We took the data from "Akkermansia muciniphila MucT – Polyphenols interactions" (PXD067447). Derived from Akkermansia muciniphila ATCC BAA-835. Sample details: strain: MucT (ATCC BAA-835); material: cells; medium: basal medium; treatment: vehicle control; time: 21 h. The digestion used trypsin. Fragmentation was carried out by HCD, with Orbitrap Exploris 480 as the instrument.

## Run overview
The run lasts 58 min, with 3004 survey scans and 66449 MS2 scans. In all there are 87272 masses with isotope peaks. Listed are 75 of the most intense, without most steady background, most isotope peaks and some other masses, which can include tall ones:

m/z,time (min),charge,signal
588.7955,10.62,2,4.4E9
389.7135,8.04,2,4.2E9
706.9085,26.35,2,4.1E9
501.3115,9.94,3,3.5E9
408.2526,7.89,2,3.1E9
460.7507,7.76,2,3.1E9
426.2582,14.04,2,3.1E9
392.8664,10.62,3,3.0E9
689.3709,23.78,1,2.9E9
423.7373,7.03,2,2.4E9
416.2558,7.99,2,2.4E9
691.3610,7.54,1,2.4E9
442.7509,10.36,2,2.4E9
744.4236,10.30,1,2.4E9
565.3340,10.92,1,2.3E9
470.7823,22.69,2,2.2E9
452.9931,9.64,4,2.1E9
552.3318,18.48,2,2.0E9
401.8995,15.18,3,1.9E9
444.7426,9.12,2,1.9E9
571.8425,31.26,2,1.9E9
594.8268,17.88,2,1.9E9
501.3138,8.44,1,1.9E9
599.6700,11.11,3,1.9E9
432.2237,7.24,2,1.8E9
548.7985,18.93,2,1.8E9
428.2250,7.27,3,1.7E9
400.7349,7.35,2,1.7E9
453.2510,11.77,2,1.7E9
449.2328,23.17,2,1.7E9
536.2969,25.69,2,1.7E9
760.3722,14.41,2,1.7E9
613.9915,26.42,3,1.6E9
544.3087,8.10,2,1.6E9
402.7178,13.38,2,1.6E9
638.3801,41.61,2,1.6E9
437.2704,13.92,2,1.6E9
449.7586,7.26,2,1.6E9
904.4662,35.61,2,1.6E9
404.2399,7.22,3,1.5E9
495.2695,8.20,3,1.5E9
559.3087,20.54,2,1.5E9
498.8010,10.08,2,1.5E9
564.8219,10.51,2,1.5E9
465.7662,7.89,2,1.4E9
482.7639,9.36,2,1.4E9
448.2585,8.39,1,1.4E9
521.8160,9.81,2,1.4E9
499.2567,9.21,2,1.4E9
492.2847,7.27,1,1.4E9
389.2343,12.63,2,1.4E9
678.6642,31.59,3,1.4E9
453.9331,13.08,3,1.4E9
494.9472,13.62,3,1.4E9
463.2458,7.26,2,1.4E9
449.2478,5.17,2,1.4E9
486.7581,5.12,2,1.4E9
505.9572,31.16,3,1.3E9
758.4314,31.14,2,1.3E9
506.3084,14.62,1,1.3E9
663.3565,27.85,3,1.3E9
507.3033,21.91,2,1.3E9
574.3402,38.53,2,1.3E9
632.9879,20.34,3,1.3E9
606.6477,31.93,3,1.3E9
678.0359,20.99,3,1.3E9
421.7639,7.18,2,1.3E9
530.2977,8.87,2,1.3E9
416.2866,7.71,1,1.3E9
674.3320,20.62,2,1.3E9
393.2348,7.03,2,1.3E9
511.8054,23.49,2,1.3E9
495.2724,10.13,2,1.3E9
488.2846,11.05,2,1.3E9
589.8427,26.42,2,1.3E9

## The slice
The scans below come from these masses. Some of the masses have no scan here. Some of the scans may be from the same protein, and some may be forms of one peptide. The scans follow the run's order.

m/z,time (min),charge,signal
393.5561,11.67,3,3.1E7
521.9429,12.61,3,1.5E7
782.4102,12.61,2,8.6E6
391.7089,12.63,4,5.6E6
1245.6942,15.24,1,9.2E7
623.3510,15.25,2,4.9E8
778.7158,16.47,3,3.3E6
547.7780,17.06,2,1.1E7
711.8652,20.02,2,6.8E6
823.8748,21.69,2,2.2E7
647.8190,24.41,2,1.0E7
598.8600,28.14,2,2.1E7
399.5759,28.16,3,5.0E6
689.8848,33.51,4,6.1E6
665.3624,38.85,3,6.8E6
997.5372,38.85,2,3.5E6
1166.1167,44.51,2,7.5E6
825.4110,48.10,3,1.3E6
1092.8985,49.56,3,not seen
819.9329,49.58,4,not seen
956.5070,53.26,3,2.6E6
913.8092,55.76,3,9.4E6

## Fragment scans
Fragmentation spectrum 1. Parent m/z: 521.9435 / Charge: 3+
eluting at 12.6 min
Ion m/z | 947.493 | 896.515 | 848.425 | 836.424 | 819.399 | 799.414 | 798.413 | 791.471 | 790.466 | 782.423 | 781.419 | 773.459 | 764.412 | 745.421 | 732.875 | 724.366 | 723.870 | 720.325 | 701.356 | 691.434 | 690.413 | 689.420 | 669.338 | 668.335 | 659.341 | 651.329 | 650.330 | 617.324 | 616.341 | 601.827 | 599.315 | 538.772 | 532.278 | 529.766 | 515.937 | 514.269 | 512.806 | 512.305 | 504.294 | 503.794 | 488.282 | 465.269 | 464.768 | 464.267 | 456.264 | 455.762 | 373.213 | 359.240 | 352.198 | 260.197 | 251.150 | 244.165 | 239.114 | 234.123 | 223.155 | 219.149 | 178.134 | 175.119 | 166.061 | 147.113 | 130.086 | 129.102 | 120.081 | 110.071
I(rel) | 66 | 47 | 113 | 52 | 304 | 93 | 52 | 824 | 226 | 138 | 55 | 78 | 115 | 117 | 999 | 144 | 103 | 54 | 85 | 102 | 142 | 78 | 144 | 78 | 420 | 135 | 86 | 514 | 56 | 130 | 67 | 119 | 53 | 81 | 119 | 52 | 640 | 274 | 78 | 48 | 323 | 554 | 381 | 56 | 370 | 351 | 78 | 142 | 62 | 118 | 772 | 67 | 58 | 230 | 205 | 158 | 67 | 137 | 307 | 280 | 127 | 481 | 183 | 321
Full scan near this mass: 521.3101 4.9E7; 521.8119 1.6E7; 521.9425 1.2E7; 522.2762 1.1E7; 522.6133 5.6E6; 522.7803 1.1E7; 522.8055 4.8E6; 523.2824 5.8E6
Peak annotations: 175.12 y1 +R, 359.24 y3 +AL, 488.28 y4 +E, 617.32 y5 +E, 745.42 y6 +K, 373.21 y6^2+, 601.83 y10^2+, 659.34 y11^2+ +D, 732.88 y12^2+ +F, 819.40 b7, 947.49 b8 +K, 538.77 b9^2+ +E, 599.32 y5-18, 650.33 y11-18^2+, 723.87 y12-18^2+, 724.37 y12-17^2+, 529.77 b9-18^2+, 219.15 a2, 515.94 prec-18^3+, 120.08 imm. F
Best hit: VFDRTAEKEEALR (99%)
From: histidine kinase (Amuc_0858, B2UQF6)
Probable co-eluting peptide: LHTTSQLLK (2+), giving 147.11 y1, 251.15 b2, 260.20 y2, 352.20 b3, 668.34 b6, 689.42 y6, 781.42 b7, 790.47 y7

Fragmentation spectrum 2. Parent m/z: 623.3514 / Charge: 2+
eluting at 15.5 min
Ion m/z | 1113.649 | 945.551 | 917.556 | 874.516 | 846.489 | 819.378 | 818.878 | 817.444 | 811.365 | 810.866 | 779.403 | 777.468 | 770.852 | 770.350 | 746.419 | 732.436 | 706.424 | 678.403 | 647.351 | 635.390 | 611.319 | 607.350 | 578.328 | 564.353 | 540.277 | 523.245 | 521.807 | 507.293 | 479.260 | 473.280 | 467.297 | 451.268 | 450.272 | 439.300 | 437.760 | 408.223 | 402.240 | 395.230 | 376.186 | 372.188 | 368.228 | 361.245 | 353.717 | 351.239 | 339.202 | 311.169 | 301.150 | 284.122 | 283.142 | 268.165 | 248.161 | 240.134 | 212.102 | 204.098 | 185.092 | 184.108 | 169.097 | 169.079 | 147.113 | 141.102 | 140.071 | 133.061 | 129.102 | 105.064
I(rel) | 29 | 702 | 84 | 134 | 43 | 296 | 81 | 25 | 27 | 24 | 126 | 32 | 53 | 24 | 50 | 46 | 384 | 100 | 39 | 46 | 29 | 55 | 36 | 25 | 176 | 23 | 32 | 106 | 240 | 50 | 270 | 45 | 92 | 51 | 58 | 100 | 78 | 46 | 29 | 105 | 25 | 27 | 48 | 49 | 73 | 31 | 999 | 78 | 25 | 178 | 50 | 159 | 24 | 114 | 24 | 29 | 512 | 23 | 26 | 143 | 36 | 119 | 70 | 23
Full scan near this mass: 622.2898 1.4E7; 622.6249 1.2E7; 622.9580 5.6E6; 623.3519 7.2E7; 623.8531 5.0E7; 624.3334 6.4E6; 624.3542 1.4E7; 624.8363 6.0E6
Peak annotations: 133.06 y1 +N, 204.10 y2 +A, 301.15 y3 +P, 372.19 y4 +A, 540.28 y6 +PA, 611.32 y7 +A, 779.40 y9 +PA, 368.23 b4, 467.30 b5 +V, 564.35 b6 +P, 635.39 b7 +A, 706.42 b8 +A, 353.72 b8^2+, 402.24 b9^2+ +P, 874.52 b10 +A, 437.76 b10^2+, 945.55 b11 +A, 473.28 b11^2+, 521.81 b12^2+ +P, 1113.65 b13 +A, 283.14 y3-18, 284.12 y3-17, 523.25 y6-17, 450.27 b5-17, 439.30 a5, 917.56 a11, 141.10 int. AP-28, 169.10 int. AP, 240.13 int. APA, 268.17 int. PAV, 311.17 int. AAPA, 339.20 int. APAV, 408.22 int. PAAPA, 479.26 int. PAAPAA, 507.29 int. PAVPAA
Best hit: KAPAVPAAPAAPAN (99%)
From: Outer membrane chaperone Skp (OmpH) (Amuc_0405, B2UND1)

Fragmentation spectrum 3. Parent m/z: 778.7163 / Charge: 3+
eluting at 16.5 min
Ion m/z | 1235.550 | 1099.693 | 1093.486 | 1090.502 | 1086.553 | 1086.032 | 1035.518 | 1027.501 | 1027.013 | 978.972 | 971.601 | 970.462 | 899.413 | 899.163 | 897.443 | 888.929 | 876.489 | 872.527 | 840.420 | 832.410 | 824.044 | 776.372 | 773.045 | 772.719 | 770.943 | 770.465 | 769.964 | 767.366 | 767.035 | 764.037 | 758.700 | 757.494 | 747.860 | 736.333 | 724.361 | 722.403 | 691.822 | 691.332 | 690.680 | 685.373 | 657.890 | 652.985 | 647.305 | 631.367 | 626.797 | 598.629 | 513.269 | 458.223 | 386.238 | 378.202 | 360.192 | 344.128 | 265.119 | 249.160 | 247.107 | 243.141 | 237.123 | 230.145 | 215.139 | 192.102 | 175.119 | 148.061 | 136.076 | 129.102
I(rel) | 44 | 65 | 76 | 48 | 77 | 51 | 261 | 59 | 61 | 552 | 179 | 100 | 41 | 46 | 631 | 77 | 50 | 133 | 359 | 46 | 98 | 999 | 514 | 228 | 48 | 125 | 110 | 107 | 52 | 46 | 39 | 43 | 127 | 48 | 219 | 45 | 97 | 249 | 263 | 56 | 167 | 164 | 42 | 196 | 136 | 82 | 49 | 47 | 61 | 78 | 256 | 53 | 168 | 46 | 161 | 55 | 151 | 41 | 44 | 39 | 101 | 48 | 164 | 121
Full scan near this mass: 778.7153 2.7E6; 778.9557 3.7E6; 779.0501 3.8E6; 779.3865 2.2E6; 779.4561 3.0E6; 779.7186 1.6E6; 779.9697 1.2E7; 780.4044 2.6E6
Peak annotations: 175.12 y1 +R, 230.15 y3^2+ +QR, 626.80 y12^2+, 747.86 y14^2+ +LE, 776.37 y15^2+ +G, 897.44 y17^2+ +NK, 978.97 y18^2+ +Y, 652.99 y18^3+, 1035.52 y19^2+ +L, 690.68 y19^3+, 1086.03 y20^2+ +T, 724.36 y20^3+, 265.12 b2 +YT, 378.20 b3 +L, 840.42 b7, 1235.55 y12-17, 767.37 y15-18^2+, 888.93 y17-17^2+, 970.46 y18-17^2+, 247.11 b2-18, 360.19 b3-18, 237.12 a2, 772.72 prec-18^3+, 773.05 prec-17^3+, 215.14 int. TL, 136.08 imm. Y
Best hit: YTLYNKGLEGASSSSTSEQRR (99%)
From: histidine kinase (Amuc_0858, B2UQF6)

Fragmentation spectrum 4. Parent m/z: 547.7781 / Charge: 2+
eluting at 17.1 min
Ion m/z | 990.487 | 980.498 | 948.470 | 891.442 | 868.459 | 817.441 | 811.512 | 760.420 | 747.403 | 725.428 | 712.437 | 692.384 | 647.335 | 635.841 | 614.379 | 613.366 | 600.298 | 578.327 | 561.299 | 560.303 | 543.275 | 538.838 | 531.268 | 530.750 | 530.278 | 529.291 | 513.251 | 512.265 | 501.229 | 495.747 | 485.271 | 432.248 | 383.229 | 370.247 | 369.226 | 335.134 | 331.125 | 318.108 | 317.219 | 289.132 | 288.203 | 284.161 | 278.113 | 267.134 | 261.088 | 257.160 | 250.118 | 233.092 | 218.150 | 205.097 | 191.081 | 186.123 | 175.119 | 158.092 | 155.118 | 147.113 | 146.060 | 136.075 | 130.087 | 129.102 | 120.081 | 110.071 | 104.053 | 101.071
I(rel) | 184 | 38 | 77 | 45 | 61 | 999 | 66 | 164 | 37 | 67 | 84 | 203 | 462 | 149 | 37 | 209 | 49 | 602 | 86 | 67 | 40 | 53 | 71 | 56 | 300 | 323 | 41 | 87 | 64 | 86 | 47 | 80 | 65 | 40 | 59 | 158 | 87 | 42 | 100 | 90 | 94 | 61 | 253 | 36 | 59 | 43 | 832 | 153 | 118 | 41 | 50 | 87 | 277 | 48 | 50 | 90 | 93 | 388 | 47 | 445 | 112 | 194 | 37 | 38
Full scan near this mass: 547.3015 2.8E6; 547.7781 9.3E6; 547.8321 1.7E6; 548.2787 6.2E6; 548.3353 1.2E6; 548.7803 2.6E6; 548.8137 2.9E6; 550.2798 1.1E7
Peak annotations: 147.11 y1 +K, 218.15 y2 +A, 317.22 y3 +V, 432.25 y4 +D, 560.30 y5 +Q, 647.34 y6 +S, 760.42 y7 +L, 817.44 y8 +G, 980.50 y9 +Y, 278.11 b2 +NY, 335.13 b3 +G, 129.10 y1-18, 130.09 y1-17, 543.28 y5-17, 261.09 b2-17, 318.11 b3-17, 250.12 a2, 331.13 int. SQD, 101.07 imm. Q, 136.08 imm. Y
Best hit: NYGLSQDVAK (99%)
From: histidine kinase (Amuc_0858, B2UQF6)

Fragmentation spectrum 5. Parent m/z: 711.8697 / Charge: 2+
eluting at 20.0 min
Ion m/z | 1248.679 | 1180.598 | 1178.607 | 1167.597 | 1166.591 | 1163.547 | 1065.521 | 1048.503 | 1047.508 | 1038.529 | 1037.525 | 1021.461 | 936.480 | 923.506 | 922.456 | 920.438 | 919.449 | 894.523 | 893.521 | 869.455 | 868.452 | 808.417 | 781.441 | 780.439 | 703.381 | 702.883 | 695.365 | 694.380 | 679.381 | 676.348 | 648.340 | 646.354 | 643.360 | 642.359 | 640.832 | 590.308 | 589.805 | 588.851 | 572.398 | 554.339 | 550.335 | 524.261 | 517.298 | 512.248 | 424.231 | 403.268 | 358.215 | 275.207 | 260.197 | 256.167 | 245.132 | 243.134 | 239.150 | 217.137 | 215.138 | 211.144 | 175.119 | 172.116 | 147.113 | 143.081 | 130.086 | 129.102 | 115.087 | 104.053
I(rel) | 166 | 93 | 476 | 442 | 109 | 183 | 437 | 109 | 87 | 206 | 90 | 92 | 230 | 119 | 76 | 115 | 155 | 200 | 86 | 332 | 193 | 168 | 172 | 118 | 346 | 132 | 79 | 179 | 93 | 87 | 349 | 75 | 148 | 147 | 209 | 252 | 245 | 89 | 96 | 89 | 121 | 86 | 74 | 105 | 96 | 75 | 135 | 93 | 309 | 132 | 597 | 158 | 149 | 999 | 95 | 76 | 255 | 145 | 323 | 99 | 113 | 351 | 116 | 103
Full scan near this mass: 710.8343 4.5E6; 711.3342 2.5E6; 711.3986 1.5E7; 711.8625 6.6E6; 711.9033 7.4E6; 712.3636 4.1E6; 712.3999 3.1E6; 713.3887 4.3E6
Peak annotations: 147.11 y1 +K, 275.21 y2 +K, 403.27 y3 +Q, 550.34 y4 +F, 679.38 y5 +E, 808.42 y6 +E, 936.48 y7 +Q, 1065.52 y8 +E, 1178.61 y9 +I, 589.81 y9^2+, 646.35 y10^2+ +I, 245.13 b2 +MI, 358.22 b3 +I, 129.10 y1-18, 130.09 y1-17, 919.45 y7-17, 1047.51 y8-18, 1048.50 y8-17, 524.26 y8-18^2+, 217.14 a2, 104.05 imm. M, 590.31 y9^2+ isotope
Best hit: MIIEQEEFQKK (99%)
From: histidine kinase (Amuc_0858, B2UQF6)
Probable co-eluting peptide: VRGQIPELPQER (2+), giving 175.12 y1, 554.34 b5, 642.36 y5, 780.44 b7, 868.45 y7, 893.52 b8

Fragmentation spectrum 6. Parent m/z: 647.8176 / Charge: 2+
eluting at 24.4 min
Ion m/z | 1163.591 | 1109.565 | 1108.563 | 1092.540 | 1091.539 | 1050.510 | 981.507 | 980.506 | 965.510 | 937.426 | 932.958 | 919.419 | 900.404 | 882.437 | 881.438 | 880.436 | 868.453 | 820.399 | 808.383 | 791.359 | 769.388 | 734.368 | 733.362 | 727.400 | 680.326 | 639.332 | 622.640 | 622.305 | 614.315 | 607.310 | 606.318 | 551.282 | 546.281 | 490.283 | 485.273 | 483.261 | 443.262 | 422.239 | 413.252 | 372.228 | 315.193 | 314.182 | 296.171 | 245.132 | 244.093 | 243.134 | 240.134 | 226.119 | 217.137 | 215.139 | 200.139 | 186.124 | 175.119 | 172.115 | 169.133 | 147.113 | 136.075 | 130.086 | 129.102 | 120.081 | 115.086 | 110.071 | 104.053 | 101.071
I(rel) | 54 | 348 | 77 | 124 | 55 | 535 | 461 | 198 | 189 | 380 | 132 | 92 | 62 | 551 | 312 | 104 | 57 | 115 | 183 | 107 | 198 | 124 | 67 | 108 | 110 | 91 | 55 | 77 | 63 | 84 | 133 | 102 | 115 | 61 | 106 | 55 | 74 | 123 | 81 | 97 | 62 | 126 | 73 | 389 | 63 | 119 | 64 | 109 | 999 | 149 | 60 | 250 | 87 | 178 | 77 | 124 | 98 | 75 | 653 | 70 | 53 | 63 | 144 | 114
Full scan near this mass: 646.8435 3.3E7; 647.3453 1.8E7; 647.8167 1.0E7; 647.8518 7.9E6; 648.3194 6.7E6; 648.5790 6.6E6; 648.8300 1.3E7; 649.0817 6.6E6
Compared with scan 5, this peptide measures about 128.10 Da lighter. Shared peaks include scan 5's b2 and y1. Moved by the same mass: that scan's y4 to 422.24 (y3 here), y5 to 551.28 (y4 here), y6 to 680.33 (y5 here), y7 to 808.38 (y6 here), y8 to 937.43 (y7 here).
Peak annotations: 147.11 y1 +K, 422.24 y3 +FQ, 551.28 y4 +E, 680.33 y5 +E, 808.38 y6 +Q, 937.43 y7 +E, 1050.51 y8 +I, 1163.59 y9 +I, 245.13 b2 +MI, 129.10 y1-18, 130.09 y1-17, 791.36 y6-17, 919.42 y7-18, 217.14 a2, 101.07 imm. Q, 104.05 imm. M, 120.08 imm. F
Best hit: MIIEQEEFQK (90%)
From: histidine kinase (Amuc_0858, B2UQF6)
Probable co-eluting peptide: GKQVFQDMLAR (2+), giving 175.12 y1, 186.12 b2, 314.18 b3, 413.25 b4, 490.28 y4, 733.36 y6, 880.44 y7

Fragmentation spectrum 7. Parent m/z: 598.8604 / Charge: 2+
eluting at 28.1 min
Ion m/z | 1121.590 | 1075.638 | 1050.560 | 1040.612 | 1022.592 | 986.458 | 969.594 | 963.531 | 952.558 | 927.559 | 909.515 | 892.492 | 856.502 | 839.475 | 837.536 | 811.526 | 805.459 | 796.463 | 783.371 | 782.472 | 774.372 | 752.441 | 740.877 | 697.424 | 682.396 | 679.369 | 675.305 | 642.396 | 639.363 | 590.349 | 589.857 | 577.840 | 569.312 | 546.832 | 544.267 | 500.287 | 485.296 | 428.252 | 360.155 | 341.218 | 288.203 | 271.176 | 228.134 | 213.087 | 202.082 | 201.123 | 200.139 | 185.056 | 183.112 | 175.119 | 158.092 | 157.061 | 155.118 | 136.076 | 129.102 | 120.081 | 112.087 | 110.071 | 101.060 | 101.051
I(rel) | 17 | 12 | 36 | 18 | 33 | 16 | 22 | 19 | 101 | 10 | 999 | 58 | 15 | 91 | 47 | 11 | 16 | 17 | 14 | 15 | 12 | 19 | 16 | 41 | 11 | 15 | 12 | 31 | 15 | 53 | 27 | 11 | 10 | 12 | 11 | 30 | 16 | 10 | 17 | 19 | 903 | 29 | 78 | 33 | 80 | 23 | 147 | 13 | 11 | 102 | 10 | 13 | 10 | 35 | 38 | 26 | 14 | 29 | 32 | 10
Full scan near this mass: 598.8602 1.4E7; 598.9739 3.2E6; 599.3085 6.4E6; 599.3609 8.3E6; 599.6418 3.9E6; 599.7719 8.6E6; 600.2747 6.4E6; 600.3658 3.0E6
Peak annotations: 175.12 y1 +R, 288.20 y2 +L, 500.29 y4 +PD, 856.50 y7 +SLR, 969.59 y8 +L, 485.30 y8^2+, 228.13 b2 +NI, 341.22 b3 +L, 428.25 b4 +S, 909.52 b8, 1022.59 b9 +L, 158.09 y1-17, 271.18 y2-17, 639.36 y5-17, 752.44 y6-17, 839.48 y7-17, 952.56 y8-17, 892.49 b8-17, 200.14 a2, 589.86 prec-18^2+, 590.35 prec-17^2+, 183.11 int. LS-18, 201.12 int. LS, 213.09 int. PD, 112.09 imm. R-17
Best hit: NILSLRPDLR (99%)
From: DUF1009 domain-containing protein (Amuc_0884, B2UQI2)
Probable co-eluting peptide: VVRPMNIPDVMTMHR (3+), giving 544.27 y4, 675.31 y5, 774.37 y6, 986.46 y8

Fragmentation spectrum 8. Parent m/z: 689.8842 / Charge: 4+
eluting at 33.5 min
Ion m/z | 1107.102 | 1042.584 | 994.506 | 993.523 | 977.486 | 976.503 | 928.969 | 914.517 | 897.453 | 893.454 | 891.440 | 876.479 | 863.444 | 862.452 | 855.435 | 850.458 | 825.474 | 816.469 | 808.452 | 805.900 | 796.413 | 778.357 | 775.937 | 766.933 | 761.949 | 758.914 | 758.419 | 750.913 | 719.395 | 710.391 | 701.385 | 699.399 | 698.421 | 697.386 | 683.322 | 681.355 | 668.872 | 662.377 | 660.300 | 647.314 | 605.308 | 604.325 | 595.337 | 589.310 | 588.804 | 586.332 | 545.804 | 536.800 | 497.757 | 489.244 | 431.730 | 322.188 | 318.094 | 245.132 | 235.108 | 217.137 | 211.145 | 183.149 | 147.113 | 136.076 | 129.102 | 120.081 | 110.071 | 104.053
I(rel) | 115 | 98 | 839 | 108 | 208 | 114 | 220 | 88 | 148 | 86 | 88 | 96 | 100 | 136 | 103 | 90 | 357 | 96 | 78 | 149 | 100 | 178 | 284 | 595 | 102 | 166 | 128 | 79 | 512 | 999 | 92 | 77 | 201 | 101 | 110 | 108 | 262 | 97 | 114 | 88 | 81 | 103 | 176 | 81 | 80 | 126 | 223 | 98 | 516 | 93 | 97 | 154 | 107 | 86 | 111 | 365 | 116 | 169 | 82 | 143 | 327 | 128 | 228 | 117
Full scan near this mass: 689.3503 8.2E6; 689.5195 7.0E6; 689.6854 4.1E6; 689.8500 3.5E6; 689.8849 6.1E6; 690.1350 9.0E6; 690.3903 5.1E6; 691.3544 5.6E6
Peak annotations: 683.32 y6, 796.41 y7 +I, 897.45 y8 +T, 994.51 y9 +P, 497.76 y9^2+, 698.42 b6, 545.80 b10^2+, 595.34 b11^2+ +V, 668.87 b12^2+ +F, 719.40 b13^2+ +T, 775.94 b14^2+ +I, 825.47 b15^2+ +V, 976.50 y9-18, 977.49 y9-17, 489.24 y9-17^2+, 536.80 b10-18^2+, 586.33 b11-18^2+, 710.39 b13-18^2+, 766.93 b14-18^2+, 816.47 b15-18^2+, 183.15 int. IP-28, 211.15 int. IP, 110.07 imm. H, 120.08 imm. F
Best hit: IRLESVPGHTVFTIVIPTINNHGKN (90%)
From: histidine kinase (Amuc_0858, B2UQF6)

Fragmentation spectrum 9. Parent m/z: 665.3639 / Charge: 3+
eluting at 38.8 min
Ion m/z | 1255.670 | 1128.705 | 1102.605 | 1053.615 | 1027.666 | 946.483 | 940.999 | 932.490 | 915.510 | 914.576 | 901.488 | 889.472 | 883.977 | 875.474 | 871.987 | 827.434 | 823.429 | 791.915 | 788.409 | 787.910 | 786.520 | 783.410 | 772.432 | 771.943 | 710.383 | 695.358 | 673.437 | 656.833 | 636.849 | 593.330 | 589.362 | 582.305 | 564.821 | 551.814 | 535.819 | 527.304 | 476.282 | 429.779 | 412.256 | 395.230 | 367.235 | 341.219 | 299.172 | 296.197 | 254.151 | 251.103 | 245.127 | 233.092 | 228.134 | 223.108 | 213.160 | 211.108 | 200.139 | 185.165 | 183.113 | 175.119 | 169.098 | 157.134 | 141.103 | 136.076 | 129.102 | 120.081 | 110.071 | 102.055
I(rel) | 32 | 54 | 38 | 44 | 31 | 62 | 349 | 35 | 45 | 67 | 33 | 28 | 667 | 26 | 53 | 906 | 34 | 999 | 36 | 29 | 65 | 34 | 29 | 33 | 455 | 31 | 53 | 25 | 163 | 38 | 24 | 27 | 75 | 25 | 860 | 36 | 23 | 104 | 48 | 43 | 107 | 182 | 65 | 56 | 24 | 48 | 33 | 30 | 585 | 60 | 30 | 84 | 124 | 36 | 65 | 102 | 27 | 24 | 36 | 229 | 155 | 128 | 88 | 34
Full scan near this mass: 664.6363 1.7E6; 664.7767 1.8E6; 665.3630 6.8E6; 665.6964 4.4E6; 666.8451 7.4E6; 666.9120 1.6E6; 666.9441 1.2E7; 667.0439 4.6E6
Peak annotations: 175.12 y1 +R, 476.28 y4 +TIS, 589.36 y5 +I, 429.78 y7^2+ +RI, 535.82 y9^2+ +PD, 593.33 y10^2+ +D, 636.85 y11^2+ +S, 710.38 y12^2+ +F, 791.92 y13^2+ +Y, 827.43 y14^2+ +A, 883.98 y15^2+ +L, 941.00 y16^2+ +N, 228.13 b2 +IN, 341.22 b3 +L, 412.26 b4 +A, 245.13 y2-17, 1053.62 y9-17, 527.30 y9-17^2+, 1255.67 y11-17, 932.49 y16-17^2+, 211.11 b2-17, 395.23 b4-17, 200.14 a2, 299.17 int. NLA, 120.08 imm. F, 136.08 imm. Y
Best hit: INLAYFSDPDRIITISR (99%)
From: histidine kinase (Amuc_0858, B2UQF6)

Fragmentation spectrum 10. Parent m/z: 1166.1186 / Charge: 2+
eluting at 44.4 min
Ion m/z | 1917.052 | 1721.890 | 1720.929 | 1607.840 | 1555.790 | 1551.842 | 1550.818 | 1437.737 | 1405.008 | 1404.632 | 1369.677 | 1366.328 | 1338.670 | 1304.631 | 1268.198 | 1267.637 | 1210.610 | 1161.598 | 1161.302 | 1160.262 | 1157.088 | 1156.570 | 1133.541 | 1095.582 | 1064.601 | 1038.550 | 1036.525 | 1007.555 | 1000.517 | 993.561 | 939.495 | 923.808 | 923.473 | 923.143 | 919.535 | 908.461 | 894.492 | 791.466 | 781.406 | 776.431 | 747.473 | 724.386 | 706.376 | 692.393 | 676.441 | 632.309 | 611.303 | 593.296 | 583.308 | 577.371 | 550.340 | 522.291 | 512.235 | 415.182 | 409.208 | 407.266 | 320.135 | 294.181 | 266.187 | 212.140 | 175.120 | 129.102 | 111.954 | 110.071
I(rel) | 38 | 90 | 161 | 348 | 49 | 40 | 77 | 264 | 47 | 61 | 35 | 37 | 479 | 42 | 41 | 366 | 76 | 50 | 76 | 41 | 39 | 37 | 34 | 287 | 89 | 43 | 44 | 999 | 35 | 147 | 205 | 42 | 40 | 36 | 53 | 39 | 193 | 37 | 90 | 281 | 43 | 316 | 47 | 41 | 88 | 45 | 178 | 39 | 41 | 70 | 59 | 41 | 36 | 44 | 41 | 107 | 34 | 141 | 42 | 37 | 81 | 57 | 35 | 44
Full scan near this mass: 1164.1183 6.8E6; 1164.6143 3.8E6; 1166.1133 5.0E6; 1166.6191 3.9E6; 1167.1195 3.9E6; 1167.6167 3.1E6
Peak annotations: 175.12 y1 +R, 550.34 y4 +YIV, 776.43 y6 +PE, 939.50 y7 +Y, 1095.58 y9 +GV, 1210.61 y10 +D, 1267.64 y11 +G, 1338.67 y12 +A, 1437.74 y13 +V, 1550.82 y14 +L, 1607.84 y15 +G, 1720.93 y16 +L, 1917.05 y18 +PV, 1007.56 y19^2+ +P, 415.18 b4, 512.24 b5 +P, 611.30 b6 +V, 724.39 b7 +L, 781.41 b8 +G, 894.49 b9 +L, 993.56 b10 +V, 1064.60 b11 +A, 1555.79 b16, 593.30 b6-18, 706.38 b7-18, 583.31 a6, 294.18 int. PPV, 407.27 int. PPVL, 409.21 int. DPPV, 577.37 int. PPVLGL
Best hit: TTDPPVLGLVAGDGVYPEYIVR (99%)
From: DUF1009 domain-containing protein (Amuc_0884, B2UQI2)

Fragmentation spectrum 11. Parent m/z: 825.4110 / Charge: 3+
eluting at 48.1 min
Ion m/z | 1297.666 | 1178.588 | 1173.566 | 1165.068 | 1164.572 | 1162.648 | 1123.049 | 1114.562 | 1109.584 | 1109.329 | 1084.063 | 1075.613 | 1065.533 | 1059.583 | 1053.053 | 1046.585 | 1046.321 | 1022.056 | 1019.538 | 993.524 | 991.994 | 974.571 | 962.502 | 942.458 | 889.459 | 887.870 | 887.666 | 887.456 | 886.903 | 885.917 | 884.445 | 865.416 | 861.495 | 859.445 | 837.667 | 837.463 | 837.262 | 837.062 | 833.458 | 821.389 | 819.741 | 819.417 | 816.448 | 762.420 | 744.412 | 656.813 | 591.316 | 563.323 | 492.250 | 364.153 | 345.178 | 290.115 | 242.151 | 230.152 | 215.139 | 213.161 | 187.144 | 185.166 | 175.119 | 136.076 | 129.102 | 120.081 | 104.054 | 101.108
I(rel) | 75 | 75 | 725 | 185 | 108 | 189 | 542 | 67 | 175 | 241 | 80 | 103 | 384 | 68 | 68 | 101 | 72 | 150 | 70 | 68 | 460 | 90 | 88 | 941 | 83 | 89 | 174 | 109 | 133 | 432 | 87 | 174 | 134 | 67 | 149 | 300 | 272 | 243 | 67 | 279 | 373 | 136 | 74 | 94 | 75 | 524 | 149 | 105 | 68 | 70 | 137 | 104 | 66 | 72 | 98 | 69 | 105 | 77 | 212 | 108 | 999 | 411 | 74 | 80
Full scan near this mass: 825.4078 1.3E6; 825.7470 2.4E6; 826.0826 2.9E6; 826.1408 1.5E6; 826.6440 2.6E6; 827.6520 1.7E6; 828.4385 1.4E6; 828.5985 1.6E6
Peak annotations: 175.12 y1 +R, 656.81 y10^2+, 821.39 y13^2+ +TLD, 885.92 y14^2+ +E, 942.46 y15^2+ +L, 991.99 y16^2+ +V, 1065.53 y17^2+ +F, 1123.05 y18^2+ +D, 1173.57 y19^2+ +T, 230.15 b2 +KT, 345.18 b3 +D, 492.25 b4 +F, 591.32 b5 +V, 1164.57 y19-18^2+, 1165.07 y19-17^2+, 101.11 a1, 563.32 a5, 819.42 prec-18^3+, 819.74 prec-17^3+, 185.17 int. VL-28, 187.14 int. TL-28, 213.16 int. VL, 215.14 int. TL, 364.15 int. TDF, 104.05 imm. M, 120.08 imm. F
Best hit: KTDFVLETLDNMFRQENAFR (90%)
From: histidine kinase (Amuc_0858, B2UQF6)

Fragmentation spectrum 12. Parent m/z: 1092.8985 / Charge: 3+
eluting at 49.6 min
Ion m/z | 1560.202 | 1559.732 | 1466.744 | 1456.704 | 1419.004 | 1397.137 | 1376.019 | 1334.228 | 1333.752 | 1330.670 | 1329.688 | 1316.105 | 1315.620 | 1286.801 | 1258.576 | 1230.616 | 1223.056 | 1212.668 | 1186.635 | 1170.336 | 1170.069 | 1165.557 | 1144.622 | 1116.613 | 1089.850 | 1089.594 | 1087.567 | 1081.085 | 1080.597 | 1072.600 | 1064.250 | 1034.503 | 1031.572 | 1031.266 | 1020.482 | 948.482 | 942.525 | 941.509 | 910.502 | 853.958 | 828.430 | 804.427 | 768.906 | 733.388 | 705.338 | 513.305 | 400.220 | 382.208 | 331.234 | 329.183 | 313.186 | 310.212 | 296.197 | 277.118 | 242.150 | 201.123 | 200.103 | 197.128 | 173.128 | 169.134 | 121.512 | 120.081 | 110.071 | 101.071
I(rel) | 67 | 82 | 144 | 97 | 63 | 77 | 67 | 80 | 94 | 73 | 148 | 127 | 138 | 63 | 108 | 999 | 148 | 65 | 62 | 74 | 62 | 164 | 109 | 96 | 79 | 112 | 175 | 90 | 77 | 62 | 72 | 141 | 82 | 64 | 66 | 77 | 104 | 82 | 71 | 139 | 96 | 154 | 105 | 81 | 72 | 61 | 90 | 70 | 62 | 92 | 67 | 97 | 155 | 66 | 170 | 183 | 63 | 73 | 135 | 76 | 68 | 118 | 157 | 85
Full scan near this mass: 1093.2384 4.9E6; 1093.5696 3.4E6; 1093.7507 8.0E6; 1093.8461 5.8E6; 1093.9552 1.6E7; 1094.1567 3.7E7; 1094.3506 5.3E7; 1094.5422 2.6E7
Peak annotations: 1072.60 y10, 513.31 y5-18, 941.51 y9-18, 1116.61 y22-18^2+, 705.34 b13-17^2+, 101.07 imm. Q, 110.07 imm. H
Best hit: MLHRSEMAATLGQLSAGIAHELNNSLGVLSR (60%) or something unlisted (40%)
From: histidine kinase (Amuc_0858, B2UQF6), if the peptide is right

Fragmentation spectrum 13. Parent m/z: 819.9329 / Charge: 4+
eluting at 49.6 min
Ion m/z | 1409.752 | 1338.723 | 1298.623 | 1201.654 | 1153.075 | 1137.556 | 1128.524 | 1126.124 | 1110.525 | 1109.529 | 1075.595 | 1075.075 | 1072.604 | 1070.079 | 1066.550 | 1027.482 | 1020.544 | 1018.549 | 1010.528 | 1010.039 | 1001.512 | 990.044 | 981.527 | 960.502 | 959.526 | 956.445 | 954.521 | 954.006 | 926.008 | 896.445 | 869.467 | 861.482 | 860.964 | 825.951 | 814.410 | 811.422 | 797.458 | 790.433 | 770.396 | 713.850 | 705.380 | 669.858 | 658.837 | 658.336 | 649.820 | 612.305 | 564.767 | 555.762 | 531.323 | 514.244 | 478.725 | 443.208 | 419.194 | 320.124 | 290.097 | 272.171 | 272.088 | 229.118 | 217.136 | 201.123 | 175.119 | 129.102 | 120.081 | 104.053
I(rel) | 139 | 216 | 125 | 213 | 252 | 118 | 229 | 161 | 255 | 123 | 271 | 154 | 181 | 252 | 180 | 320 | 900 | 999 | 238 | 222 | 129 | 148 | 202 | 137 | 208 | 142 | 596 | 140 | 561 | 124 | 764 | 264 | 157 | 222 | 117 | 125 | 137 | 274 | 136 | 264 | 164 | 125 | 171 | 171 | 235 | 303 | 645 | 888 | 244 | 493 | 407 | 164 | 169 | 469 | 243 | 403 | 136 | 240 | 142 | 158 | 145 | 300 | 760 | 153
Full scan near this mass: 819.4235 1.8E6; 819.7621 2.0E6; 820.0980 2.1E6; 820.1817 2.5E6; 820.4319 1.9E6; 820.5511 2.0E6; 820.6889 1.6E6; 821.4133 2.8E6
Peak annotations: 175.12 y1 +R, 531.32 y5, 959.53 y9, 1072.60 y10 +L, 1201.65 y11 +E, 1338.72 y12 +H, 669.86 y12^2+, 1409.75 y13 +A, 705.38 y13^2+, 790.43 y15^2+ +GI, 825.95 y16^2+ +A, 869.47 y17^2+ +S, 926.01 y18^2+ +L, 990.04 y19^2+ +Q, 1018.55 y20^2+ +G, 443.21 b7^2+, 956.45 b8 +A, 478.73 b8^2+, 1027.48 b9 +A, 514.24 b9^2+, 1128.52 b10 +T, 564.77 b10^2+, 1298.62 b12 +LG, 649.82 b12^2+, 713.85 b13^2+ +Q, 770.40 b14^2+ +L, 981.53 y19-17^2+, 1010.04 y20-17^2+, 1110.53 b10-18, 555.76 b10-18^2+, 612.31 b11-18^2+, 217.14 a2, 201.12 int. LS, 104.05 imm. M
Best hit: MLHRSEMAATLGQLSAGIAHELNNSLGVLSR (99%)
From: histidine kinase (Amuc_0858, B2UQF6)

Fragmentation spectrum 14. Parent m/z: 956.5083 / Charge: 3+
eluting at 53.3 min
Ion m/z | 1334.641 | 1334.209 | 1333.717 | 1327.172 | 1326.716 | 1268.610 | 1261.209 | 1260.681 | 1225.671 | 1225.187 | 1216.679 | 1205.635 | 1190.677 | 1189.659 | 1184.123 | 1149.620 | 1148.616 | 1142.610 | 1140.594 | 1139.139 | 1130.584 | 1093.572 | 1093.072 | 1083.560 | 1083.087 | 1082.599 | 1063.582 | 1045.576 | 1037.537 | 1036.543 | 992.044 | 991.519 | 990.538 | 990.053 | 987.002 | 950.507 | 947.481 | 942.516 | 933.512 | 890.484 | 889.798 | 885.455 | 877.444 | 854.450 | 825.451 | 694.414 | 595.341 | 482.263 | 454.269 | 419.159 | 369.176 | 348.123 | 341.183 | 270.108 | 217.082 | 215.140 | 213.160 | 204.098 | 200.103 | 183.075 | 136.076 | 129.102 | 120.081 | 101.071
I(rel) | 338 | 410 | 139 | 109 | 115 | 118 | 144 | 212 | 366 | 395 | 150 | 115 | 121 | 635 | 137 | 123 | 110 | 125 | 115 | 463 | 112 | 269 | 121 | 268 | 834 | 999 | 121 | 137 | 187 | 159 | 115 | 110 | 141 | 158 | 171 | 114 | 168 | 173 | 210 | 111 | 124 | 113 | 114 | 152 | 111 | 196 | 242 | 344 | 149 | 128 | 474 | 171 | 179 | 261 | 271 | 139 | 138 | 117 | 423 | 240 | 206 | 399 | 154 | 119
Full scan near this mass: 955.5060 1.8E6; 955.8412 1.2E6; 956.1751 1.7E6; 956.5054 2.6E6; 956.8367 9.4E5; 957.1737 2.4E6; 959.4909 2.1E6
Peak annotations: 933.51 y18^2+, 990.05 y19^2+ +L, 1082.60 y21^2+ +GQ, 1139.14 y22^2+ +L, 1189.66 y23^2+ +T, 1225.19 y24^2+ +A, 217.08 b2 +SE, 348.12 b3 +M, 419.16 b4 +A, 129.10 y1-18, 1045.58 y20-17^2+, 1216.68 y24-17^2+, 950.51 prec-18^3+, 101.07 imm. Q
Best hit: SEMAATLGQLSAGIAHELNNSLGVLSRK (90%)
From: histidine kinase (Amuc_0858, B2UQF6)

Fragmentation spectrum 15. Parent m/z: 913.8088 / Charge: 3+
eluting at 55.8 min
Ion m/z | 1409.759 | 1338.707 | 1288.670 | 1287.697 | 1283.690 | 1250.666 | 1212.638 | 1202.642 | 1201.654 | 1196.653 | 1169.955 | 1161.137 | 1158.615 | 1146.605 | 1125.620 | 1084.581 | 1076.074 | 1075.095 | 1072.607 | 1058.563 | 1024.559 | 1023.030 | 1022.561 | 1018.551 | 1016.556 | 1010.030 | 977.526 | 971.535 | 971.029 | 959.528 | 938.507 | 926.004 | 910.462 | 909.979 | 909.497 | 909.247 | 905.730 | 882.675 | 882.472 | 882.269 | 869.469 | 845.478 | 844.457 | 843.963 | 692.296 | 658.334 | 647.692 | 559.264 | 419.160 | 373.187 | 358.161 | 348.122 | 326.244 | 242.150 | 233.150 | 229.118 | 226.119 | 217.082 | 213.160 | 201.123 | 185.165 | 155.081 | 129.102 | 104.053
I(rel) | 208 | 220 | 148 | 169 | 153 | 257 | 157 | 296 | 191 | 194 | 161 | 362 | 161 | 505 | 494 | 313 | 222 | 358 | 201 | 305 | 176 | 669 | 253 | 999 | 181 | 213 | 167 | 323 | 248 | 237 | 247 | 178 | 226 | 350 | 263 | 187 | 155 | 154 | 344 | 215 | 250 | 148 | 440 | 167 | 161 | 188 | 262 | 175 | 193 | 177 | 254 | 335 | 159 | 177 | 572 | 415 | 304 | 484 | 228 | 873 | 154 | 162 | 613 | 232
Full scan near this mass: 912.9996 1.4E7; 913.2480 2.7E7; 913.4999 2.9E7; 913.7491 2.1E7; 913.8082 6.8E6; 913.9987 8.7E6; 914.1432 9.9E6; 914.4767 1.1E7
Compared with scan 14, the neutral mass is about 128.10 Da lighter. Shared peaks include that scan's b2, b3 and b4. Shifted by that mass, divided by the ion's charge: that scan's y18^2+ to 869.47 (y17^2+ here), y19^2+ to 926.00 (y18^2+ here), y21^2+ to 1018.55 (y20^2+ here), y22^2+ to 1075.10 (y21^2+ here), y23^2+ to 1125.62 (y22^2+ here).
Peak annotations: 845.48 y8, 959.53 y9 +N, 1072.61 y10 +L, 1201.65 y11 +E, 1338.71 y12 +H, 1409.76 y13 +A, 869.47 y17^2+, 926.00 y18^2+ +L, 1018.55 y20^2+ +GQ, 1075.10 y21^2+ +L, 1125.62 y22^2+ +T, 1161.14 y23^2+ +A, 1196.65 y24^2+ +A, 217.08 b2 +SE, 348.12 b3 +M, 419.16 b4 +A, 1010.03 y20-17^2+, 242.15 int. AGI, 104.05 imm. M
Best hit: SEMAATLGQLSAGIAHELNNSLGVLSR (99%)
From: histidine kinase (Amuc_0858, B2UQF6)

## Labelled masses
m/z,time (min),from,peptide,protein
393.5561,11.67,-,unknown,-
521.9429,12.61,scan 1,VFDRTAEKEEALR,histidine kinase (B2UQF6)
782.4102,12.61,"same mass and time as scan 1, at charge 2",VFDRTAEKEEALR,histidine kinase (B2UQF6)
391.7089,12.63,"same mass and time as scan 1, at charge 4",VFDRTAEKEEALR,histidine kinase (B2UQF6)
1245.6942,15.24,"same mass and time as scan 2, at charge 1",KAPAVPAAPAAPAN,Outer membrane chaperone Skp (OmpH) (B2UND1)
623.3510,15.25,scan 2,KAPAVPAAPAAPAN,Outer membrane chaperone Skp (OmpH) (B2UND1)
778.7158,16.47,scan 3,YTLYNKGLEGASSSSTSEQRR,histidine kinase (B2UQF6)
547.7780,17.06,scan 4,NYGLSQDVAK,histidine kinase (B2UQF6)
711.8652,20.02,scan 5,MIIEQEEFQKK,histidine kinase (B2UQF6)
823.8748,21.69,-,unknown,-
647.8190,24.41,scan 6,MIIEQEEFQK,histidine kinase (B2UQF6)
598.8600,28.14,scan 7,NILSLRPDLR,DUF1009 domain-containing protein (B2UQI2)
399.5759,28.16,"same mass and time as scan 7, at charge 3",NILSLRPDLR,DUF1009 domain-containing protein (B2UQI2)
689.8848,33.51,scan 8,IRLESVPGHTVFTIVIPTINNHGKN,histidine kinase (B2UQF6)
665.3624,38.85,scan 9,INLAYFSDPDRIITISR,histidine kinase (B2UQF6)
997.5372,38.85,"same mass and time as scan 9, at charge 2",INLAYFSDPDRIITISR,histidine kinase (B2UQF6)
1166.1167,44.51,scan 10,TTDPPVLGLVAGDGVYPEYIVR,DUF1009 domain-containing protein (B2UQI2)
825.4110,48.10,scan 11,KTDFVLETLDNMFRQENAFR,histidine kinase (B2UQF6)
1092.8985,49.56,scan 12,MLHRSEMAATLGQLSAGIAHELNNSLGVLSR (uncertain),"histidine kinase (B2UQF6), if the peptide is right"
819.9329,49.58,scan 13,MLHRSEMAATLGQLSAGIAHELNNSLGVLSR,histidine kinase (B2UQF6)
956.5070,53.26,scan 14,SEMAATLGQLSAGIAHELNNSLGVLSRK,histidine kinase (B2UQF6)
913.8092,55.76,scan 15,SEMAATLGQLSAGIAHELNNSLGVLSR,histidine kinase (B2UQF6)

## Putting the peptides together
- Scans 1, 3, 4, 5, 6, 8, 9, 11, 13, 14 and 15: 11 peptides of histidine kinase (Amuc_0858, B2UQF6). These scans cover residues 1-11, 15-31, 146-230, 238-247 and 456-480 of its 480 residues. Scan 12 may belong here too.
- Scans 7 and 10: 2 peptides of DUF1009 domain-containing protein (Amuc_0884, B2UQI2). These scans cover residues 2-23 and 87-96 of its 287 residues.